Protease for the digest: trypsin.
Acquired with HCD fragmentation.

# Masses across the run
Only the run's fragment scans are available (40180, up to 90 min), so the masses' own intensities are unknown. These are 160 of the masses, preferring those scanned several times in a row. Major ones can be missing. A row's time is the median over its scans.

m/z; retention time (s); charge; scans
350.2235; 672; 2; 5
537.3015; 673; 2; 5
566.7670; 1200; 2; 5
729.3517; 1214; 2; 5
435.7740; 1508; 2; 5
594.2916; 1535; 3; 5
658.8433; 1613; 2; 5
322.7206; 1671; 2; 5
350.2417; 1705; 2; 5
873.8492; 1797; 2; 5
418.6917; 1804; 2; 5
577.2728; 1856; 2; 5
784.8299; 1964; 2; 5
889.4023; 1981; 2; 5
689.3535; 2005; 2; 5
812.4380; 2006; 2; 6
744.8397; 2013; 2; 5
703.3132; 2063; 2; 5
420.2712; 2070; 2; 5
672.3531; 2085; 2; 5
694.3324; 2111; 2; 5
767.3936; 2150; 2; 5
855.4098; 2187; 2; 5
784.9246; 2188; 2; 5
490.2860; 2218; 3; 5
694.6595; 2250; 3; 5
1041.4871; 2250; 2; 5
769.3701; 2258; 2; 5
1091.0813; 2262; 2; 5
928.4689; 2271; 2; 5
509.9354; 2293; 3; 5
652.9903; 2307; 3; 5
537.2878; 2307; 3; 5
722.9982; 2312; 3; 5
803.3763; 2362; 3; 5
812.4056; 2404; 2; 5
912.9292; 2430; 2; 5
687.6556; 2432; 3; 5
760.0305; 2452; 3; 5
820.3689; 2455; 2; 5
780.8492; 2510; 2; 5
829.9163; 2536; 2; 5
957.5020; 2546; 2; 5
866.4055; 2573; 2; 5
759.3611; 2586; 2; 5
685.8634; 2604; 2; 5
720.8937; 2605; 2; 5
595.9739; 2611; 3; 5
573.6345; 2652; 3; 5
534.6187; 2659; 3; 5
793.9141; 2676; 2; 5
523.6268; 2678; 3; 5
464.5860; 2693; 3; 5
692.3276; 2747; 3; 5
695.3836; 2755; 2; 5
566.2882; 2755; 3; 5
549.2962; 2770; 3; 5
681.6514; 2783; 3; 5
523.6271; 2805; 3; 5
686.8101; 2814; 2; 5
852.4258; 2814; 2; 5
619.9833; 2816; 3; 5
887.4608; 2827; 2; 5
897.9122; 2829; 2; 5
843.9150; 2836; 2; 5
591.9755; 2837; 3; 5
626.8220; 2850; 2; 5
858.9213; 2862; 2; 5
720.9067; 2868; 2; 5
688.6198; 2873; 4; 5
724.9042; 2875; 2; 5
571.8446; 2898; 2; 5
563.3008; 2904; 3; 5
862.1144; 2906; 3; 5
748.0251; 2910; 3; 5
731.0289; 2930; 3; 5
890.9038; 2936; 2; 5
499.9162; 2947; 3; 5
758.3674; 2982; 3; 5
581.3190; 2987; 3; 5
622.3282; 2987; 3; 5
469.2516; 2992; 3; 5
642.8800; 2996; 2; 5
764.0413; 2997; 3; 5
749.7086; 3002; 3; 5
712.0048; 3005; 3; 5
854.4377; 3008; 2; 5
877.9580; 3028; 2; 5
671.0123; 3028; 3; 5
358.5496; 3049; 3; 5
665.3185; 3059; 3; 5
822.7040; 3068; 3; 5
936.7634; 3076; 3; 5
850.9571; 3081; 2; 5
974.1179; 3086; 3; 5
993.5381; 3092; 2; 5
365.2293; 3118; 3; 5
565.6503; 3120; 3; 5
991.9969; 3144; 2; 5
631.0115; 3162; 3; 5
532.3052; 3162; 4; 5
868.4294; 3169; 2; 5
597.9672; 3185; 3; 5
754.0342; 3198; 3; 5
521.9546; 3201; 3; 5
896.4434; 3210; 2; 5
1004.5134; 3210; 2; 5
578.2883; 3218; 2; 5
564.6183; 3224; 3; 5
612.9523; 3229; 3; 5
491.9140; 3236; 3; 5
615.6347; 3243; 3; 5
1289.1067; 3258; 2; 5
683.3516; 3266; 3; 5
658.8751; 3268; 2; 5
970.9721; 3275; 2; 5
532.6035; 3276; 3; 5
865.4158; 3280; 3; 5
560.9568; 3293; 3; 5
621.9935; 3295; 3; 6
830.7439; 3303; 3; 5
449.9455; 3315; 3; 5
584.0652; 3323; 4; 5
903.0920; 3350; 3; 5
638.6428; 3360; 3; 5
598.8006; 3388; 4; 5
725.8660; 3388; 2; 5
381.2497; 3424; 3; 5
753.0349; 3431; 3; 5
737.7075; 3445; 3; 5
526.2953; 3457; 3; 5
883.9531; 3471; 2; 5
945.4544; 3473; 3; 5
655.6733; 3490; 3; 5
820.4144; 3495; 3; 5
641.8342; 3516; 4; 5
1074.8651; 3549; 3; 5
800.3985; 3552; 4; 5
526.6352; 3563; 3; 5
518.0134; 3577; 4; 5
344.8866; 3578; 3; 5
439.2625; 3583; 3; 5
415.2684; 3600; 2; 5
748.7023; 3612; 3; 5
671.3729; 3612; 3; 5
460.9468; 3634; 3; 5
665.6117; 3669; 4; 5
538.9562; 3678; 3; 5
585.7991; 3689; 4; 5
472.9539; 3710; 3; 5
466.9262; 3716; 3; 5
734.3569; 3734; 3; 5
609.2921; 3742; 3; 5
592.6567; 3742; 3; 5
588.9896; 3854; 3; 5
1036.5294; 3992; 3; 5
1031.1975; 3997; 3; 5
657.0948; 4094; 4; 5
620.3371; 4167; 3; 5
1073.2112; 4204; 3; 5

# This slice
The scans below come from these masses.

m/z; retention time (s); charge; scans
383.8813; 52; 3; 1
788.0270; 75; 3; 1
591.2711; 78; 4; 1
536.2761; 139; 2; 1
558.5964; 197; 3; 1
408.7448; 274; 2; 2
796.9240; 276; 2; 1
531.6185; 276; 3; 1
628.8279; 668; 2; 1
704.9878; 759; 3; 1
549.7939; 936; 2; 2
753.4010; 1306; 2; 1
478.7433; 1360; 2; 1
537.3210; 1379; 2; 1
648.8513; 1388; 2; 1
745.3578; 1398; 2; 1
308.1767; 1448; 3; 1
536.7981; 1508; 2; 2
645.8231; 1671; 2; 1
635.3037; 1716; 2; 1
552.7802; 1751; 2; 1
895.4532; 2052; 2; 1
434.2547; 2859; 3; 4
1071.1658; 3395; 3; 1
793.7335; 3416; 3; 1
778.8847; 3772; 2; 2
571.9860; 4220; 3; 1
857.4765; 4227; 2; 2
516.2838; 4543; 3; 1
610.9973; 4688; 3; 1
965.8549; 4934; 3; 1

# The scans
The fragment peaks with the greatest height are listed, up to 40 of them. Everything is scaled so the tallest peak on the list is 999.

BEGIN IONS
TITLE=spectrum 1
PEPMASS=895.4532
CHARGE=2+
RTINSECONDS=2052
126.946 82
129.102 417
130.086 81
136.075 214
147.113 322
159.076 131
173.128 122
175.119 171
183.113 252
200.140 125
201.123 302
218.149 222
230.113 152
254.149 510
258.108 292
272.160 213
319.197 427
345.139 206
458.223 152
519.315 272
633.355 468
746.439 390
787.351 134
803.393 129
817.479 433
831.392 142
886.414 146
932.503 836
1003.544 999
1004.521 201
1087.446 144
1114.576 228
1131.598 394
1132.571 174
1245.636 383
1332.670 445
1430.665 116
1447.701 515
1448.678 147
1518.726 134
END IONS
Annotation: 129.102: y1-H2O; 130.086: y1-NH3; 147.113: y1; 159.076: internal SA; 173.128: a2; 183.113: b2-H2O; 200.140: y2-H2O; 201.123: b2; 218.149: y2; 230.113: internal SAA; 254.149: b3-H2O; 258.108: internal AAD; 272.160: b3; 319.197: y3; 345.139: internal SAAD; 458.223: b5; 519.315: y5; 633.355: y6; 746.439: y7; 787.351: b8; 817.479: y8; 932.503: y9; 1003.544: y10; 1114.576: y11-NH3; 1131.598: y11; 1245.636: y12; 1332.670: y13; 1430.665: y14-NH3; 1447.701: y14; 1518.726: y15
Proposed peptide: LSAADSNQADALNSLTAK
Reliability: very strong, 99%

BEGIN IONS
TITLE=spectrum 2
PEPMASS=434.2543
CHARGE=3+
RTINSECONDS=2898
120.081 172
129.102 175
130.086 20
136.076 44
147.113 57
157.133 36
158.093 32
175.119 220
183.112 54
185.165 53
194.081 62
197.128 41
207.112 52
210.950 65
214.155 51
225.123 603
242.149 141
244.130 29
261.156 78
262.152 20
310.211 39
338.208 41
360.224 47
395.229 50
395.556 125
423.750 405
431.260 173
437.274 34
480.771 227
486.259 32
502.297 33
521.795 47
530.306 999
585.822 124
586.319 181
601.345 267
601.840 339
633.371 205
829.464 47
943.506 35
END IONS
Annotation: no ion series assigned
Proposed peptide: not identified

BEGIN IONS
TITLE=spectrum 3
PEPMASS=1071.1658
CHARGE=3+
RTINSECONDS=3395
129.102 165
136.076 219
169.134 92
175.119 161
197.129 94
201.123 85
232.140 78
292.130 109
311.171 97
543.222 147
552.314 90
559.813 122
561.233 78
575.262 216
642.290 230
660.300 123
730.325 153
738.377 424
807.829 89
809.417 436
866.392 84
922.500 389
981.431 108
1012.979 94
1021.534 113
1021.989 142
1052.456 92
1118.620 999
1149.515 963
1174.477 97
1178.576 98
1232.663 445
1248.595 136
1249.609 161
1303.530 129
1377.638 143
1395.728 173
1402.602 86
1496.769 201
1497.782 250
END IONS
Annotation: 136.076: imm. Y; 169.134: internal PV-CO; 175.119: y1; 197.129: internal PV; 201.123: internal VT; 292.130: internal YQ; 311.171: internal NPV; 552.314: y4; 559.813: y10 2+; 738.377: y6; 807.829: b14 2+; 809.417: y7; 922.500: y8; 1118.620: y10; 1232.663: y11; 1395.728: y12; 1402.602: b25-NH3 2+; 1496.769: y13; 1497.782: y13 isotope
Proposed peptide: VKM[Oxidation]NC[Carbamidomethyl]SENADGTYQVTYNPVIAGEYTIR via the M+2 peak
Reliability: moderate, 65%
Other possibilities: VKM[Oxidation]N[Deamidated]C[Carbamidomethyl]SENADGTYQVTYNPVIAGEYTIR via the M+1 peak - very weak, 10%; VKM[Oxidation]NC[Carbamidomethyl]SEN[Deamidated]ADGTYQVTYNPVIAGEYTIR via the M+1 peak - very weak, 10%; something else - very weak, 15%
A deamidated peptide is hard to tell from a heavier isotope of the unmodified one.

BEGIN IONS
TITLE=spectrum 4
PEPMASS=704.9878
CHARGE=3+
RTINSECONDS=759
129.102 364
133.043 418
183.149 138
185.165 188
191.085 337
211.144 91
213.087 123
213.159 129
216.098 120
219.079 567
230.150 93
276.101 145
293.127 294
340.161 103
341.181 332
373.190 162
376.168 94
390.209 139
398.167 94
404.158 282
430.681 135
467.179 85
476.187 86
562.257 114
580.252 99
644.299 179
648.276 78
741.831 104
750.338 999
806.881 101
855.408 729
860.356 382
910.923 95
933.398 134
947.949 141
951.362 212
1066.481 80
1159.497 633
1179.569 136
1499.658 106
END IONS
Annotation: 183.149: internal PL-CO; 191.085: a2; 211.144: internal PL; 213.087: internal PD; 216.098: internal QS; 219.079: b2; 276.101: b3; 340.161: b4-CH4SO; 341.181: internal PDK; 390.209: y3; 404.158: b4; 562.257: y5; 580.252: y11 2+; 644.299: y12 2+; 741.831: y14-NH3 2+; 750.338: y14 2+; 806.881: y15 2+; 855.408: y16 2+; 910.923: y17-NH3 2+; 933.398: y9; 947.949: y18 2+; 1159.497: y11; 1499.658: y14
Proposed peptide: M[Oxidation]AGQPLPDKPEAGNEGDQSR
Reliability: strong, 90%

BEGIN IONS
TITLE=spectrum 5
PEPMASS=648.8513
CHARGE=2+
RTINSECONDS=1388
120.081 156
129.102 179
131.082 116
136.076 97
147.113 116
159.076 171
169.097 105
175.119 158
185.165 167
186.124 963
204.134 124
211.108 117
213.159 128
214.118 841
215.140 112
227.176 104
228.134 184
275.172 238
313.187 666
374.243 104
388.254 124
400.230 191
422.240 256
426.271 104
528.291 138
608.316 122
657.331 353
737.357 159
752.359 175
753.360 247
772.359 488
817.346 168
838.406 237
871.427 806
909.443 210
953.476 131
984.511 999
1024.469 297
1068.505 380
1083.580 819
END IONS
Annotation: 175.119: y1; 185.165: internal VI-CO; 186.124: a2; 213.159: internal VI; 214.118: b2; 313.187: b3; 400.230: y3; 426.271: b4; 528.291: y4; 657.331: y5; 772.359: y6; 871.427: y7; 984.511: y8; 1083.580: y9
Proposed peptide: NVVIVDEQPQR
Reliability: very strong, 99%

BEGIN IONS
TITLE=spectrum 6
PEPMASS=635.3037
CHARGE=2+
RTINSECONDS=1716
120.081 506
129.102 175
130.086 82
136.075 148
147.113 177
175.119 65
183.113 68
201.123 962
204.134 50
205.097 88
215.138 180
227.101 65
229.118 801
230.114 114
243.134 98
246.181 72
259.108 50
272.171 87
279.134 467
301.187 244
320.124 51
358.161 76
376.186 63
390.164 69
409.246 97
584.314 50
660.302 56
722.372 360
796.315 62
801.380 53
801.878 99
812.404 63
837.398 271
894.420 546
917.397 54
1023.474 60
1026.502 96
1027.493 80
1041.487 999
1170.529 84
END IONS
Annotation: no ion series assigned
Proposed peptide: no reliable match

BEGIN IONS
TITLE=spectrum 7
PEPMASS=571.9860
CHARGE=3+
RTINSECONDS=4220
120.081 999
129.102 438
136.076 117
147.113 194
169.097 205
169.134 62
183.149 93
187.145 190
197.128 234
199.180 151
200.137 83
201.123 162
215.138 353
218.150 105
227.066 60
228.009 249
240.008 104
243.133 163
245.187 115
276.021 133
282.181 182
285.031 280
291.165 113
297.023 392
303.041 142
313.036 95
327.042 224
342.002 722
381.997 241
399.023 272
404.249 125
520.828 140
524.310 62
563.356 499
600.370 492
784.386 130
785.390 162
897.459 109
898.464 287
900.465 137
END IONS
Annotation: 120.081: imm. F; 129.102: y1-H2O; 147.113: y1; 215.138: a2; 243.133: b2; 282.181: internal LPA; 291.165: y3; 404.249: y4; 524.310: b5; 600.370: y6
Proposed peptide: ELPALIESNFPVLSGK
Reliability: strong, 90%

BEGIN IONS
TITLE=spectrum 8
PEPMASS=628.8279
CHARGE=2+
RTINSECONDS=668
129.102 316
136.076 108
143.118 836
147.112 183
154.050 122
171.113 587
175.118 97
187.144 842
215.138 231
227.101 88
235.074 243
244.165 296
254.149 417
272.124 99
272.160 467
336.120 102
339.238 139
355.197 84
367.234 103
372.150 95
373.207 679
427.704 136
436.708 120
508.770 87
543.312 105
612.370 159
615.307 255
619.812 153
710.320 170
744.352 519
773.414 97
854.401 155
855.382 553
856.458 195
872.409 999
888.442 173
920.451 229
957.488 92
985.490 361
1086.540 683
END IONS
Annotation: 129.102: y1-H2O; 143.118: a2; 147.112: y1; 171.113: b2; 187.144: internal TI-CO; 215.138: internal TI; 227.101: internal PE; 244.165: a3; 254.149: b3-H2O; 272.160: b3; 355.197: y3-H2O; 367.234: b4-H2O; 372.150: internal QEN; 373.207: y3; 427.704: y7-H2O 2+; 436.708: y7 2+; 615.307: y5; 744.352: y6; 854.401: y7-H2O; 855.382: y7-NH3; 872.409: y7; 985.490: y8; 1086.540: y9
Proposed peptide: AVTIQENQPEK
Reliability: very strong, 99%

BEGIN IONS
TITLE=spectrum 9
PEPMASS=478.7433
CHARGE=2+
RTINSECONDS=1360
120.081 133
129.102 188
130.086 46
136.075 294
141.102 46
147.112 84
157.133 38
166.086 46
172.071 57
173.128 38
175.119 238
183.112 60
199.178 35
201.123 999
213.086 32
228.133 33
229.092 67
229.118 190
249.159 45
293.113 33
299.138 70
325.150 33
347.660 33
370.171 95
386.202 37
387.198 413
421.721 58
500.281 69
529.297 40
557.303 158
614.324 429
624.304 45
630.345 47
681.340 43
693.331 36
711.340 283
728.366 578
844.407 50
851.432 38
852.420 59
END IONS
Annotation: 172.071: internal NG; 175.119: y1; 201.123: a2; 213.086: internal PD; 228.133: internal LN; 229.092: internal NGG; 229.118: b2; 325.150: b3-H2O; 370.171: y3-NH3; 387.198: y3; 500.281: y4; 557.303: y5; 614.324: y6; 711.340: y7-NH3; 728.366: y7
Proposed peptide: DLNGGLPDR
Reliability: very strong, 99%

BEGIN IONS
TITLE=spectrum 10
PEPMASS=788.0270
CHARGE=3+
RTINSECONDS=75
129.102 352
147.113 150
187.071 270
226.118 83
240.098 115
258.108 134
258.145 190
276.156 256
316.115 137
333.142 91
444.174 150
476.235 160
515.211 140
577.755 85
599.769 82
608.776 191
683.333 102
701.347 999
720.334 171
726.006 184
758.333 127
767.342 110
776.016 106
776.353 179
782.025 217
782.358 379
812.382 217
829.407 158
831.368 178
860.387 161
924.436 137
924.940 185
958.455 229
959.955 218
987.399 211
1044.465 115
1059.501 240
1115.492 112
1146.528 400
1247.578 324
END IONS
Annotation: 129.102: y1-H2O; 147.113: y1; 187.071: b2; 226.118: internal QP; 240.098: internal EQ-H2O; 258.108: internal EQ; 258.145: y2-H2O; 276.156: y2; 316.115: b3; 444.174: b4; 476.235: y4; 515.211: b5; 599.769: b11-H2O 2+; 608.776: b11 2+; 683.333: y6-H2O; 701.347: y6; 726.006: y19 3+; 758.333: b7; 767.342: b14 2+; 782.025: prec-H2O 3+; 782.358: prec-NH3 3+; 812.382: y7-NH3; 829.407: y7; 831.368: b15 2+; 860.387: y15 2+; 924.436: y16 2+; 924.940: y16 2+ isotope; 958.455: y8; 959.955: y17 2+; 987.399: b9; 1059.501: y9; 1115.492: b10; 1146.528: y10; 1247.578: y11
Proposed peptide: ADEQAKDNDKTSTEQPQAEEK
Reliability: very strong, 99%

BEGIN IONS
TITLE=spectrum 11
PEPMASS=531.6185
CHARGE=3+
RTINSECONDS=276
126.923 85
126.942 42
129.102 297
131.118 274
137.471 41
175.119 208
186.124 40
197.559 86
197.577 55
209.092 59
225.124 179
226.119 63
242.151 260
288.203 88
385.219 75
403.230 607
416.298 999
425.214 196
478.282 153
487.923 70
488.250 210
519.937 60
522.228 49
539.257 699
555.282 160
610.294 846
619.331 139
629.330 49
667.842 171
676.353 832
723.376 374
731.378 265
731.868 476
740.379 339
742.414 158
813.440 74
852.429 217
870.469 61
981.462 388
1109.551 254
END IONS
Annotation: 175.119: y1; 225.124: b2-NH3; 242.151: b2; 425.214: y3; 522.228: y4-NH3; 539.257: y4; 555.282: y9 2+; 610.294: y5; 619.331: y10 2+; 667.842: y11-NH3 2+; 676.353: y11 2+; 723.376: y6; 731.378: y12-H2O 2+; 731.868: y12-NH3 2+; 740.379: y12 2+; 852.429: y7; 870.469: b7; 981.462: y8; 1109.551: y9
Proposed peptide: IQNKKEELANSYR
Reliability: very strong, 99%

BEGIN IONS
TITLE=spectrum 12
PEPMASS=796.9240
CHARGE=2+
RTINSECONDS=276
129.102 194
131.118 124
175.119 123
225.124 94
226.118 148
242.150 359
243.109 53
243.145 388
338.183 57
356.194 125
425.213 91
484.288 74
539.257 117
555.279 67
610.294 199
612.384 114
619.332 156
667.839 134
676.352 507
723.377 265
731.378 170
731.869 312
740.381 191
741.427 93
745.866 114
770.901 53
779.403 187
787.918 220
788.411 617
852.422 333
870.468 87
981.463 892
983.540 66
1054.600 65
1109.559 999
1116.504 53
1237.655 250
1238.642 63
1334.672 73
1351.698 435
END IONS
Same neutral mass as scan 11, in a different charge state and at about the same time. Shared peaks include that scan's y6, y7, y8, y9, y9 2+, y10 2+, y11 2+ and y12 2+.
Annotation: 175.119: y1; 225.124: b2-NH3; 242.150: b2; 243.109: internal QN; 243.145: internal NK; 338.183: y2; 356.194: b3; 425.213: y3; 484.288: b4; 539.257: y4; 555.279: y9 2+; 610.294: y5; 612.384: b5; 619.332: y10 2+; 667.839: y11-NH3 2+; 676.352: y11 2+; 723.377: y6; 731.378: y12-H2O 2+; 731.869: y12-NH3 2+; 740.381: y12 2+; 741.427: b6; 787.918: prec-H2O 2+; 788.411: prec-NH3 2+; 852.422: y7; 870.468: b7; 981.463: y8; 1109.559: y9; 1237.655: y10; 1238.642: b11-NH3; 1334.672: y11-NH3; 1351.698: y11
Proposed peptide: IQNKKEELANSYR
Reliability: very strong, 99%

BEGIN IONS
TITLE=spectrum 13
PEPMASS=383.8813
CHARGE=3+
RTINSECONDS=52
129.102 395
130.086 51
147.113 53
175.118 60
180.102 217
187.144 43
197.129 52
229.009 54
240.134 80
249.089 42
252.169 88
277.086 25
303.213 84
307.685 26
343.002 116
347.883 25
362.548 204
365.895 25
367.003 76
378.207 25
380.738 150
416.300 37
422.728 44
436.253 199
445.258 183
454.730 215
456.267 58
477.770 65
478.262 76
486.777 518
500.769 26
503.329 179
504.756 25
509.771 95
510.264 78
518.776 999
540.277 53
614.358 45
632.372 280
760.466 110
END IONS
Annotation: 129.102: y1-H2O; 130.086: y1-NH3; 147.113: y1; 197.129: b2-CH4SO; 249.089: internal M[Oxidation]E-CO; 252.169: y4 2+; 277.086: internal M[Oxidation]E; 303.213: y2; 307.685: y5-H2O 2+; 362.548: prec-CH4SO 3+; 378.207: prec-NH3 3+; 380.738: y6 2+; 416.300: y3; 436.253: y7-H2O 2+; 445.258: y7 2+; 486.777: y8-CH4SO 2+; 503.329: y4; 509.771: y8-H2O 2+; 510.264: y8-NH3 2+; 518.776: y8 2+; 614.358: y5-H2O; 632.372: y5; 760.466: y6
Proposed peptide: IM[Oxidation]EKESLRK
Reliability: very strong, 99%

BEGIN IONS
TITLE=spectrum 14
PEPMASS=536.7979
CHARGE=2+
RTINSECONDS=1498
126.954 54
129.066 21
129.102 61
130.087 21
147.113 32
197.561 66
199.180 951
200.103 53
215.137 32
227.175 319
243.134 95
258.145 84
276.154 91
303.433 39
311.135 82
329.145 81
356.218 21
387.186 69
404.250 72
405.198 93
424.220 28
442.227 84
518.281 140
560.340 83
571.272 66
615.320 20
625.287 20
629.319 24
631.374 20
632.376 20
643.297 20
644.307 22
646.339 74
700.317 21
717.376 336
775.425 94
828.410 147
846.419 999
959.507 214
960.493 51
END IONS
Annotation: 129.102: y1-H2O; 130.087: y1-NH3; 147.113: y1; 199.180: a2; 200.103: internal AQ; 215.137: internal LE-CO; 227.175: b2; 243.134: internal LE; 258.145: y2-H2O; 276.154: y2; 311.135: internal EAQ-H2O; 329.145: internal EAQ; 356.218: b3; 387.186: y3-H2O; 405.198: y3; 442.227: internal LEAQ; 518.281: y4; 629.319: y5-NH3; 646.339: y5; 717.376: y6; 828.410: y7-H2O; 846.419: y7; 959.507: y8
Proposed peptide: LLEAQLEEK
Reliability: very strong, 99%

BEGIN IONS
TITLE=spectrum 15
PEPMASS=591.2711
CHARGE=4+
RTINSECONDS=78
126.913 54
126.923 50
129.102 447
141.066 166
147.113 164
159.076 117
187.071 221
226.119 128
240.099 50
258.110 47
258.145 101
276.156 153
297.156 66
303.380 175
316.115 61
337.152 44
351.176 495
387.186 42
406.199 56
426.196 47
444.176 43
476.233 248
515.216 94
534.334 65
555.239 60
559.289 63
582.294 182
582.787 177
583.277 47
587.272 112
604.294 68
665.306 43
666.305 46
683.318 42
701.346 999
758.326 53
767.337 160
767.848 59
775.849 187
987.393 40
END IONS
Same neutral mass as scan 10, at another charge and at about the same time. Shared peaks include scan 10's b5, b7, b9, b14 2+, y1, y2, y4 and y6.
Annotation: 129.102: y1-H2O; 147.113: y1; 159.076: a2; 187.071: b2; 226.119: internal QP; 240.099: internal EQ-H2O; 258.110: internal EQ; 258.145: y2-H2O; 276.156: y2; 297.156: internal PQA; 316.115: b3; 351.176: y6 2+; 387.186: y3-H2O; 406.199: y7-H2O 2+; 426.196: internal PQAE; 444.176: b4; 476.233: y4; 515.216: b5; 555.239: internal PQAEE; 587.272: y5-NH3; 604.294: y5; 701.346: y6; 758.326: b7; 767.337: b14 2+; 987.393: b9
Proposed peptide: ADEQAKDNDKTSTEQPQAEEK
Reliability: very strong, 99%

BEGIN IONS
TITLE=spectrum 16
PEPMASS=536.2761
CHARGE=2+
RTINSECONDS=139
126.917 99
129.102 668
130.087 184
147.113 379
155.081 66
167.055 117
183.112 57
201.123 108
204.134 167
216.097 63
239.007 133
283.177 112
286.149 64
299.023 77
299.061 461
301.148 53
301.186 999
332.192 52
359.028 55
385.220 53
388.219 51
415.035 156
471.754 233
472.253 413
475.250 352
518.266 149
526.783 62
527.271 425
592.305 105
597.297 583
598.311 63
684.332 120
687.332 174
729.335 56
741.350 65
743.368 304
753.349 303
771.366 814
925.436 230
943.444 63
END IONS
Annotation: 129.102: y1-H2O; 130.087: y1-NH3; 147.113: y1; 155.081: internal PG; 204.134: y2; 283.177: y3-H2O; 286.149: b2; 301.186: y3; 385.220: b3; 388.219: y4; 471.754: y9 2+; 475.250: y5; 527.271: prec-H2O 2+; 597.297: b5; 684.332: b6; 687.332: y7; 743.368: a7; 753.349: b7-H2O; 771.366: b7; 925.436: b9
Proposed peptide: ERVPDSSPGK
Reliability: very strong, 99%

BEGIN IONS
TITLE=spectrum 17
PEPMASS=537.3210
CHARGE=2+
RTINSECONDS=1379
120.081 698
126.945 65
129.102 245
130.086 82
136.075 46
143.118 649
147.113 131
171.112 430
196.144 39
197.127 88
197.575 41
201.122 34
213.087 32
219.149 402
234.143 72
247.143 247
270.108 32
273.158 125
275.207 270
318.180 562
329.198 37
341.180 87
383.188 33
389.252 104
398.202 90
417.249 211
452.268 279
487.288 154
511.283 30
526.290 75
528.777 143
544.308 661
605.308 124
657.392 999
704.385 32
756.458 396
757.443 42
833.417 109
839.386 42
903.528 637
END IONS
Annotation: 120.081: imm. F; 129.102: y1-H2O; 130.086: y1-NH3; 143.118: a2; 147.113: y1; 171.112: b2; 213.087: internal PD; 219.149: internal VF-CO; 247.143: internal VF; 270.108: internal GPD; 275.207: y2; 318.180: b3; 329.198: y6 2+; 341.180: internal PDK; 389.252: a4; 398.202: internal GPDK; 417.249: b4; 452.268: y8 2+; 487.288: y4; 544.308: y5; 657.392: y6; 756.458: y7; 903.528: y8
Proposed peptide: AVFVIGPDKK
Reliability: very strong, 99%

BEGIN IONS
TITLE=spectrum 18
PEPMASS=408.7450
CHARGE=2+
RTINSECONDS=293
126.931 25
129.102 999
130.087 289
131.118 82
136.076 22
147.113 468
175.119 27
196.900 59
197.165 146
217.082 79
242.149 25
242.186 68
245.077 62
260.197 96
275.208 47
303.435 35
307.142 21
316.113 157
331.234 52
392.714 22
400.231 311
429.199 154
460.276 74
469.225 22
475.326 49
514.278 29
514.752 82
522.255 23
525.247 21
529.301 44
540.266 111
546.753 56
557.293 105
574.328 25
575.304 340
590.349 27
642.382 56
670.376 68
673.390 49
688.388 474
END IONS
Annotation: 129.102: y1-H2O; 130.087: y1-NH3; 147.113: y1; 217.082: internal DE-CO; 242.186: b2; 245.077: internal DE; 260.197: y2; 316.113: internal DEA; 331.234: y3; 400.231: prec-NH3 2+; 429.199: internal IDEA; 460.276: y4; 469.225: b4-NH3; 529.301: a5; 540.266: b5-NH3; 557.293: b5; 575.304: y5; 642.382: a6; 670.376: b6; 688.388: y6
Proposed peptide: KIDEAIK
Reliability: very strong, 99%

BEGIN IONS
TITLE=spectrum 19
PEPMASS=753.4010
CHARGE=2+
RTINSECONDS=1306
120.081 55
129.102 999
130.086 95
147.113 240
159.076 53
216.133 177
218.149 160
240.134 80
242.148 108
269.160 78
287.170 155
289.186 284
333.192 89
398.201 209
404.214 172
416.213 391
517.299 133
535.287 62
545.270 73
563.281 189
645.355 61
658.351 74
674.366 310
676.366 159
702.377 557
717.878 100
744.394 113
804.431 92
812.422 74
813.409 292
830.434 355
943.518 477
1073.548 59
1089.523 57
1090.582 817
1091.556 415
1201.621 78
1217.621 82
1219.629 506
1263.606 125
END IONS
Annotation: 129.102: y1-H2O; 130.086: y1-NH3; 147.113: y1; 218.149: y2; 287.170: y3-H2O; 645.355: b5; 702.377: b6; 744.394: prec-H2O 2+; 804.431: y8; 1073.548: b10; 1201.621: b11
Proposed peptide: KIHHEGWGGAKSAK
Reliability: moderate, 75%
Other possibilities: something else - very weak, 25%

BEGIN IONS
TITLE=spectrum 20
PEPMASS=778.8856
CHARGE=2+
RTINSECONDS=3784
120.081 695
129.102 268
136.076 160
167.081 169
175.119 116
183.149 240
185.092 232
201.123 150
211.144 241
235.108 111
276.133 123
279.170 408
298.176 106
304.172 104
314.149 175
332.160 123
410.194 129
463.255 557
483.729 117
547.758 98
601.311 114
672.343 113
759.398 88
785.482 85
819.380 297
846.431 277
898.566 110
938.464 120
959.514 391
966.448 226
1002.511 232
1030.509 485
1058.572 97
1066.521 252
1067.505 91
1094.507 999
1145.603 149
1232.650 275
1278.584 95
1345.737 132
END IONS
Annotation: 120.081: imm. F; 167.081: internal PS-H2O; 185.092: internal PS; 235.108: internal SF; 276.133: internal FQ; 279.170: y2; 314.149: internal PSF-H2O; 332.160: internal PSF; 410.194: b7 2+; 463.255: y4; 483.729: b8 2+; 547.758: b9 2+; 601.311: b5; 672.343: b6; 819.380: b7; 966.448: b8; 1030.509: b9-CH4SO; 1094.507: b9; 1278.584: b11
Proposed peptide: FRAPEAM[Oxidation]FQPSFL
Reliability: very strong, 99%

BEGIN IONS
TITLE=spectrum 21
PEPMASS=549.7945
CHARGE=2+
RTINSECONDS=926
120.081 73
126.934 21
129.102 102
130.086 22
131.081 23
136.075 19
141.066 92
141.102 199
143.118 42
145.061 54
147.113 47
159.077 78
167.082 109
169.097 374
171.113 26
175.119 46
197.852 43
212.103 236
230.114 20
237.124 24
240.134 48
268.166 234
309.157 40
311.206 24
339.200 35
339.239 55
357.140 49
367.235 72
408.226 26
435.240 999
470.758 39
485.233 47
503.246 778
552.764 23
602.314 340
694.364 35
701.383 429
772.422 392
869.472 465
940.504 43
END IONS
Annotation: 129.102: y1-H2O; 130.086: y1-NH3; 131.081: a2; 141.066: b2-H2O; 141.102: internal AP-CO; 143.118: internal AV-CO; 145.061: internal SG; 147.113: y1; 159.077: b2; 169.097: internal AP; 171.113: internal AV; 212.103: b3-H2O; 230.114: b3; 240.134: internal APA; 268.166: internal PAV; 309.157: b4-H2O; 339.200: internal APAV; 357.140: internal PSGD; 367.235: internal PAVV; 435.240: y9 2+; 470.758: y10 2+; 485.233: y5-H2O; 503.246: y5; 602.314: y6; 701.383: y7; 772.422: y8; 869.472: y9; 940.504: y10
Proposed peptide: ASAPAVVPSGDK
Reliability: very strong, 99%

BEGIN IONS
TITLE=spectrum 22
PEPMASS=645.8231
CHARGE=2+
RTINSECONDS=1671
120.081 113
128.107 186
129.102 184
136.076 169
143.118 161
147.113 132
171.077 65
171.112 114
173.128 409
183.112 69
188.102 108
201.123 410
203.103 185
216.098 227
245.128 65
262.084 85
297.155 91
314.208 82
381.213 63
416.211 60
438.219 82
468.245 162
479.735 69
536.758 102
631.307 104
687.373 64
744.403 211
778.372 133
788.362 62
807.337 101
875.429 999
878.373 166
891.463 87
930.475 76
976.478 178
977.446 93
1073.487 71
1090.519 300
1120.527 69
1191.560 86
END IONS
Annotation: 120.081: imm. F; 129.102: y1-H2O; 136.076: imm. Y; 147.113: y1; 173.128: a2; 183.112: b2-H2O; 188.102: internal TN-CO; 201.123: b2; 216.098: internal TN; 245.128: internal PF; 297.155: b3-H2O; 381.213: y3; 416.211: b4; 438.219: y7 2+; 468.245: y4; 479.735: y8-H2O 2+; 536.758: y9-H2O 2+; 631.307: y5; 778.372: y6; 875.429: y7; 976.478: y8; 1073.487: y9-NH3; 1090.519: y9; 1191.560: y10
Proposed peptide: VTNTPFYSAYK
Reliability: very strong, 99%

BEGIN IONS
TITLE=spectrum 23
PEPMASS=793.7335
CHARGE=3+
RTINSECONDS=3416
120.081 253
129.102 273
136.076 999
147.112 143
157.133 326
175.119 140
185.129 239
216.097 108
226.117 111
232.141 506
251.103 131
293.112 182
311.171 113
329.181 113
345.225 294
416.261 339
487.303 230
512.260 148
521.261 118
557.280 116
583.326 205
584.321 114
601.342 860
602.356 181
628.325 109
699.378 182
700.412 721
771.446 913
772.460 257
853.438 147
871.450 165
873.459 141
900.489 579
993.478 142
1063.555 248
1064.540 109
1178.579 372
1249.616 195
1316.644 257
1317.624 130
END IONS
Annotation: 136.076: imm. Y; 157.133: a2; 175.119: y1; 185.129: b2; 216.097: internal ASG; 232.141: y2; 293.112: internal YE; 311.171: b4-H2O; 329.181: b4; 345.225: y3; 416.261: y4; 487.303: y5; 584.321: y6-NH3; 601.342: y6; 628.325: b7; 700.412: y7; 771.446: y8; 853.438: b10-H2O; 871.450: b10; 900.489: y9; 1063.555: y10; 1178.579: y11; 1249.616: y12; 1316.644: b15
Proposed peptide: AIGSIDASGVTSAADYEAVNAAIGR
Reliability: very strong, 99%

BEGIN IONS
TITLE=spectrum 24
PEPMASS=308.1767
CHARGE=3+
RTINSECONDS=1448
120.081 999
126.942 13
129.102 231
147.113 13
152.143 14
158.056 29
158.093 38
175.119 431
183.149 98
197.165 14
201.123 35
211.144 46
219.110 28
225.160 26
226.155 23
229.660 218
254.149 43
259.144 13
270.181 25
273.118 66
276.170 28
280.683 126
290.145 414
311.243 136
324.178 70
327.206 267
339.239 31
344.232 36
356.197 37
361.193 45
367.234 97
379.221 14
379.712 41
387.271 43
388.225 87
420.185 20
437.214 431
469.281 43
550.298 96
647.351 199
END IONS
Annotation: 120.081: imm. F; 158.093: y1-NH3; 175.119: y1; 183.149: internal PL-CO; 211.144: internal PL; 219.110: y3 2+; 226.155: internal KP; 259.144: b2-NH3; 273.118: y2-NH3; 276.170: b2; 290.145: y2; 324.178: y5 2+; 339.239: internal KPL; 356.197: b3-NH3; 379.221: y6-H2O 2+; 379.712: y6-NH3 2+; 388.225: y6 2+; 420.185: y3-NH3; 437.214: y3; 469.281: b4-NH3; 550.298: y4; 647.351: y5
Proposed peptide: FKPLFDR
Reliability: very strong, 99%

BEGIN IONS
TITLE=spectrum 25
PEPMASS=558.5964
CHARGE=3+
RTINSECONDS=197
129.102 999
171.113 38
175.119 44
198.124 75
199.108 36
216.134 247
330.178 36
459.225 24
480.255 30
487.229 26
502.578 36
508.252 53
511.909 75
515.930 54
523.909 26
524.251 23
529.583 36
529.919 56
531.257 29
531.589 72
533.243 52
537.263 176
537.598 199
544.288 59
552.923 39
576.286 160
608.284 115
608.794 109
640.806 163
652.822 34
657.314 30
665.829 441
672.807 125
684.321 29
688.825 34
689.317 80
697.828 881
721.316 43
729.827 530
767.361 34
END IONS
Annotation: 175.119: y1; 198.124: b2-H2O; 199.108: b2-NH3; 216.134: b2; 330.178: b3; 459.225: b4; 480.255: y4; 487.229: internal NESR; 524.251: b9 2+; 529.583: y13 3+; 529.919: y13 3+ isotope; 537.263: prec-CH4SO 3+; 537.598: prec-CH4SO 3+ isotope; 552.923: prec-NH3 3+; 576.286: y10-CH4SO 2+; 608.284: y10 2+; 640.806: y11-CH4SO 2+; 672.807: y11 2+; 697.828: y12-CH4SO 2+; 721.316: y12-NH3 2+; 729.827: y12 2+
Proposed peptide: SKNESRPTM[Oxidation]M[Oxidation]AFSR
Reliability: strong, 90%

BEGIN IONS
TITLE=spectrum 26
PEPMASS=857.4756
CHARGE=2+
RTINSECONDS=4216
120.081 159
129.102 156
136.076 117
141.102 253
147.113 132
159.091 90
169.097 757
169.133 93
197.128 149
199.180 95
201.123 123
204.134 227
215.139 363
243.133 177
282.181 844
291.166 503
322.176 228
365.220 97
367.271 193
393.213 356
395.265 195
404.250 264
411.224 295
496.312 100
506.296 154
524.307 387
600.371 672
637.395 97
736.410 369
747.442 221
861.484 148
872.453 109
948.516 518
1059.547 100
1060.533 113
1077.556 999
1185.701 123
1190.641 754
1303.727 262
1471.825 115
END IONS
The same neutral mass as scan 7, at another charge and at about the same time. The peaks in common include that scan's b2, b5, y1, y3, y4 and y6.
Annotation: 120.081: imm. F; 129.102: y1-H2O; 141.102: internal PA-CO; 147.113: y1; 169.097: internal PA; 169.133: internal PV-CO; 197.128: internal PV; 201.123: internal LS; 204.134: y2; 215.139: a2; 243.133: b2; 282.181: internal LPA; 291.166: y3; 322.176: b3-H2O; 393.213: b4-H2O; 395.265: internal LPAL; 404.250: y4; 411.224: b4; 496.312: a5; 506.296: b5-H2O; 524.307: b5; 600.371: y6; 637.395: b6; 736.410: y14 2+; 747.442: y7; 861.484: y8; 948.516: y9; 1059.547: y10-H2O; 1060.533: y10-NH3; 1077.556: y10; 1190.641: y11; 1303.727: y12; 1471.825: y14
Proposed peptide: ELPALIESNFPVLSGK
Reliability: very strong, 99%

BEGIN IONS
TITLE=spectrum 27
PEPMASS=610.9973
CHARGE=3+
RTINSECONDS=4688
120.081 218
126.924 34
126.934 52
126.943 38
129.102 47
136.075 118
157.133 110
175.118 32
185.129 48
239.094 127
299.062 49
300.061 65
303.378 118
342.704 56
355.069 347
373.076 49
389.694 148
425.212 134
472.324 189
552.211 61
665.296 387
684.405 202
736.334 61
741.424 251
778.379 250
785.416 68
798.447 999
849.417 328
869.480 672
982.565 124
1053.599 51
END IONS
Annotation: 120.081: imm. F; 157.133: internal LA-CO; 175.118: y1; 185.129: internal LA; 342.704: y6 2+; 472.324: y4; 552.211: b5; 665.296: b6; 684.405: y6; 741.424: y7; 778.379: b7; 785.416: b8-CH4SO; 798.447: y8; 849.417: b8; 869.480: y9; 982.565: y10; 1053.599: y11
Proposed peptide: M[Oxidation]ADAFLLAIAGGPDLLAR
Reliability: very strong, 99%

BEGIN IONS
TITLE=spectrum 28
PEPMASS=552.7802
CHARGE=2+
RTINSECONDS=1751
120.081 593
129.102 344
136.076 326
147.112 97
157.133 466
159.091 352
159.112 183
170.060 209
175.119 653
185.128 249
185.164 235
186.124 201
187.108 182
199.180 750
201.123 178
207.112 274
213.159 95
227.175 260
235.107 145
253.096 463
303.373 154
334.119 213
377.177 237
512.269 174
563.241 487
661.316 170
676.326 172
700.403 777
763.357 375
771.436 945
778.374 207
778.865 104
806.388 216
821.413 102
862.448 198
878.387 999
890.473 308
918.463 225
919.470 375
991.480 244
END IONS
Annotation: 175.119: y1; 199.180: a2; 227.175: b2; 377.177: y3; 563.241: y5; 676.326: y6; 763.357: y7; 878.387: y8
Proposed peptide: LLDSIADSDR
Reliability: very strong, 99%

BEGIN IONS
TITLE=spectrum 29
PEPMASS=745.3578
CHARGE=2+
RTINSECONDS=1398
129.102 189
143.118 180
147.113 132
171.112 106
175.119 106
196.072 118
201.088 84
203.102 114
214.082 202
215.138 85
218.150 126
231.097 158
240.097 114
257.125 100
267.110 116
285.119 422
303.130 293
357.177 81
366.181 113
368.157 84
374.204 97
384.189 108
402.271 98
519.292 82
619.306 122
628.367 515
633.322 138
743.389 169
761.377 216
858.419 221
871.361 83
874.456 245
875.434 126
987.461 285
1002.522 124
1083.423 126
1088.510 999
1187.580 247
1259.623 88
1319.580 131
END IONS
Annotation: 175.119: y1; 203.102: a2; 231.097: b2; 633.322: y5; 761.377: y6; 874.456: y7; 1002.522: y8; 1259.623: y10
Proposed peptide: TEEQQIQSEIER
Reliability: very strong, 99%

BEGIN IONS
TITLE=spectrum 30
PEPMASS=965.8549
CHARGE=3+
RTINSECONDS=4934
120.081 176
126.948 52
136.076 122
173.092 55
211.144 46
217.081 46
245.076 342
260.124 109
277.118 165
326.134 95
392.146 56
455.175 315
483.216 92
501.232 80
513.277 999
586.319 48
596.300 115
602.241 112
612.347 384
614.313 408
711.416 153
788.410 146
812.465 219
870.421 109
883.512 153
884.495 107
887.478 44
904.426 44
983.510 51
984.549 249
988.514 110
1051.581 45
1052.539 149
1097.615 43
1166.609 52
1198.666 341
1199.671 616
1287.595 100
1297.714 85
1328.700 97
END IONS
Annotation: no ion series assigned
Proposed peptide: none found

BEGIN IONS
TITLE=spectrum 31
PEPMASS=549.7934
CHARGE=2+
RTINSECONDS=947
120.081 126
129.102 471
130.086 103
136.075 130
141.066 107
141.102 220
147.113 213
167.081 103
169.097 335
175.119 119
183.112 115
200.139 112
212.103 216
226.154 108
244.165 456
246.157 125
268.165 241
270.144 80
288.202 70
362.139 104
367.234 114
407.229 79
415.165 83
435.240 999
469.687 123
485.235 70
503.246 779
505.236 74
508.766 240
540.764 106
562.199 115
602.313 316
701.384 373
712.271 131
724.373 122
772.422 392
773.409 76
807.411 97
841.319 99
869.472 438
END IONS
Same precursor as scan 21 and at about the same time. Shared peaks include that scan's y1, y5, y6, y7, y8, y9 and y9 2+.
Annotation: 129.102: y1-H2O; 130.086: y1-NH3; 141.066: b2-H2O; 141.102: internal AP-CO; 147.113: y1; 169.097: internal AP; 212.103: b3-H2O; 268.165: internal PAV; 367.234: internal PAVV; 435.240: y9 2+; 485.235: y5-H2O; 503.246: y5; 602.313: y6; 701.384: y7; 772.422: y8; 869.472: y9
Proposed peptide: ASAPAVVPSGDK
Reliability: very strong, 99%

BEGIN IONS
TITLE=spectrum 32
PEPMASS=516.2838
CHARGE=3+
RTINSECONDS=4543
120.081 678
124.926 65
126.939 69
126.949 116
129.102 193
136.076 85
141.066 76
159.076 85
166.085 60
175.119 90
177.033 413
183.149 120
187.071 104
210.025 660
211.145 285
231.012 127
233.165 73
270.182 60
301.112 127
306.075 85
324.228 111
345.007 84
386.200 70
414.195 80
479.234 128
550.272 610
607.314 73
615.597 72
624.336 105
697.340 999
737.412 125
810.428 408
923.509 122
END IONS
Annotation: 120.081: imm. F; 159.076: a2; 175.119: y1; 183.149: internal LP-CO; 187.071: b2; 211.145: internal LP; 301.112: b3; 324.228: internal LPL; 386.200: a4; 414.195: b4; 479.234: y3; 550.272: y4; 607.314: b6-NH3; 624.336: b6; 697.340: y5; 737.412: b7; 810.428: y6; 923.509: y7
Proposed peptide: GENLPLIIFANW[Trp->Kynurenin]R
Reliability: strong, 90%

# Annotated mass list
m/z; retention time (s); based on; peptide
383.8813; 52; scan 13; IM[Oxidation]EKESLRK
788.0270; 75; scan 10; ADEQAKDNDKTSTEQPQAEEK
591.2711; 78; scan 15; ADEQAKDNDKTSTEQPQAEEK
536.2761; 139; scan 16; ERVPDSSPGK
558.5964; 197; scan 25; SKNESRPTM[Oxidation]M[Oxidation]AFSR
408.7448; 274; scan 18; KIDEAIK
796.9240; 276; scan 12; IQNKKEELANSYR
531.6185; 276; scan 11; IQNKKEELANSYR
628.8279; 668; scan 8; AVTIQENQPEK
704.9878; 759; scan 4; M[Oxidation]AGQPLPDKPEAGNEGDQSR
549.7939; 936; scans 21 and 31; ASAPAVVPSGDK
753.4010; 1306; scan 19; KIHHEGWGGAKSAK (uncertain)
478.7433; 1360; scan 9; DLNGGLPDR
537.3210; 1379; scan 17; AVFVIGPDKK
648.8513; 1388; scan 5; NVVIVDEQPQR
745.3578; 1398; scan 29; TEEQQIQSEIER
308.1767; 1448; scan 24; FKPLFDR
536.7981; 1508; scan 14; LLEAQLEEK
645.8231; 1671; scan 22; VTNTPFYSAYK
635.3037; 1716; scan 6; unassigned
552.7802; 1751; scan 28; LLDSIADSDR
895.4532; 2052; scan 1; LSAADSNQADALNSLTAK
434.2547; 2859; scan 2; unassigned
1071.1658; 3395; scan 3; VKM[Oxidation]NC[Carbamidomethyl]SENADGTYQVTYNPVIAGEYTIR via the M+2 peak (uncertain)
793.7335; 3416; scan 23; AIGSIDASGVTSAADYEAVNAAIGR
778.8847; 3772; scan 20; FRAPEAM[Oxidation]FQPSFL
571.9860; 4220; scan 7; ELPALIESNFPVLSGK
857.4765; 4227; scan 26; ELPALIESNFPVLSGK
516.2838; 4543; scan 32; GENLPLIIFANW[Trp->Kynurenin]R
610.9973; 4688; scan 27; M[Oxidation]ADAFLLAIAGGPDLLAR
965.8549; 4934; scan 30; unassigned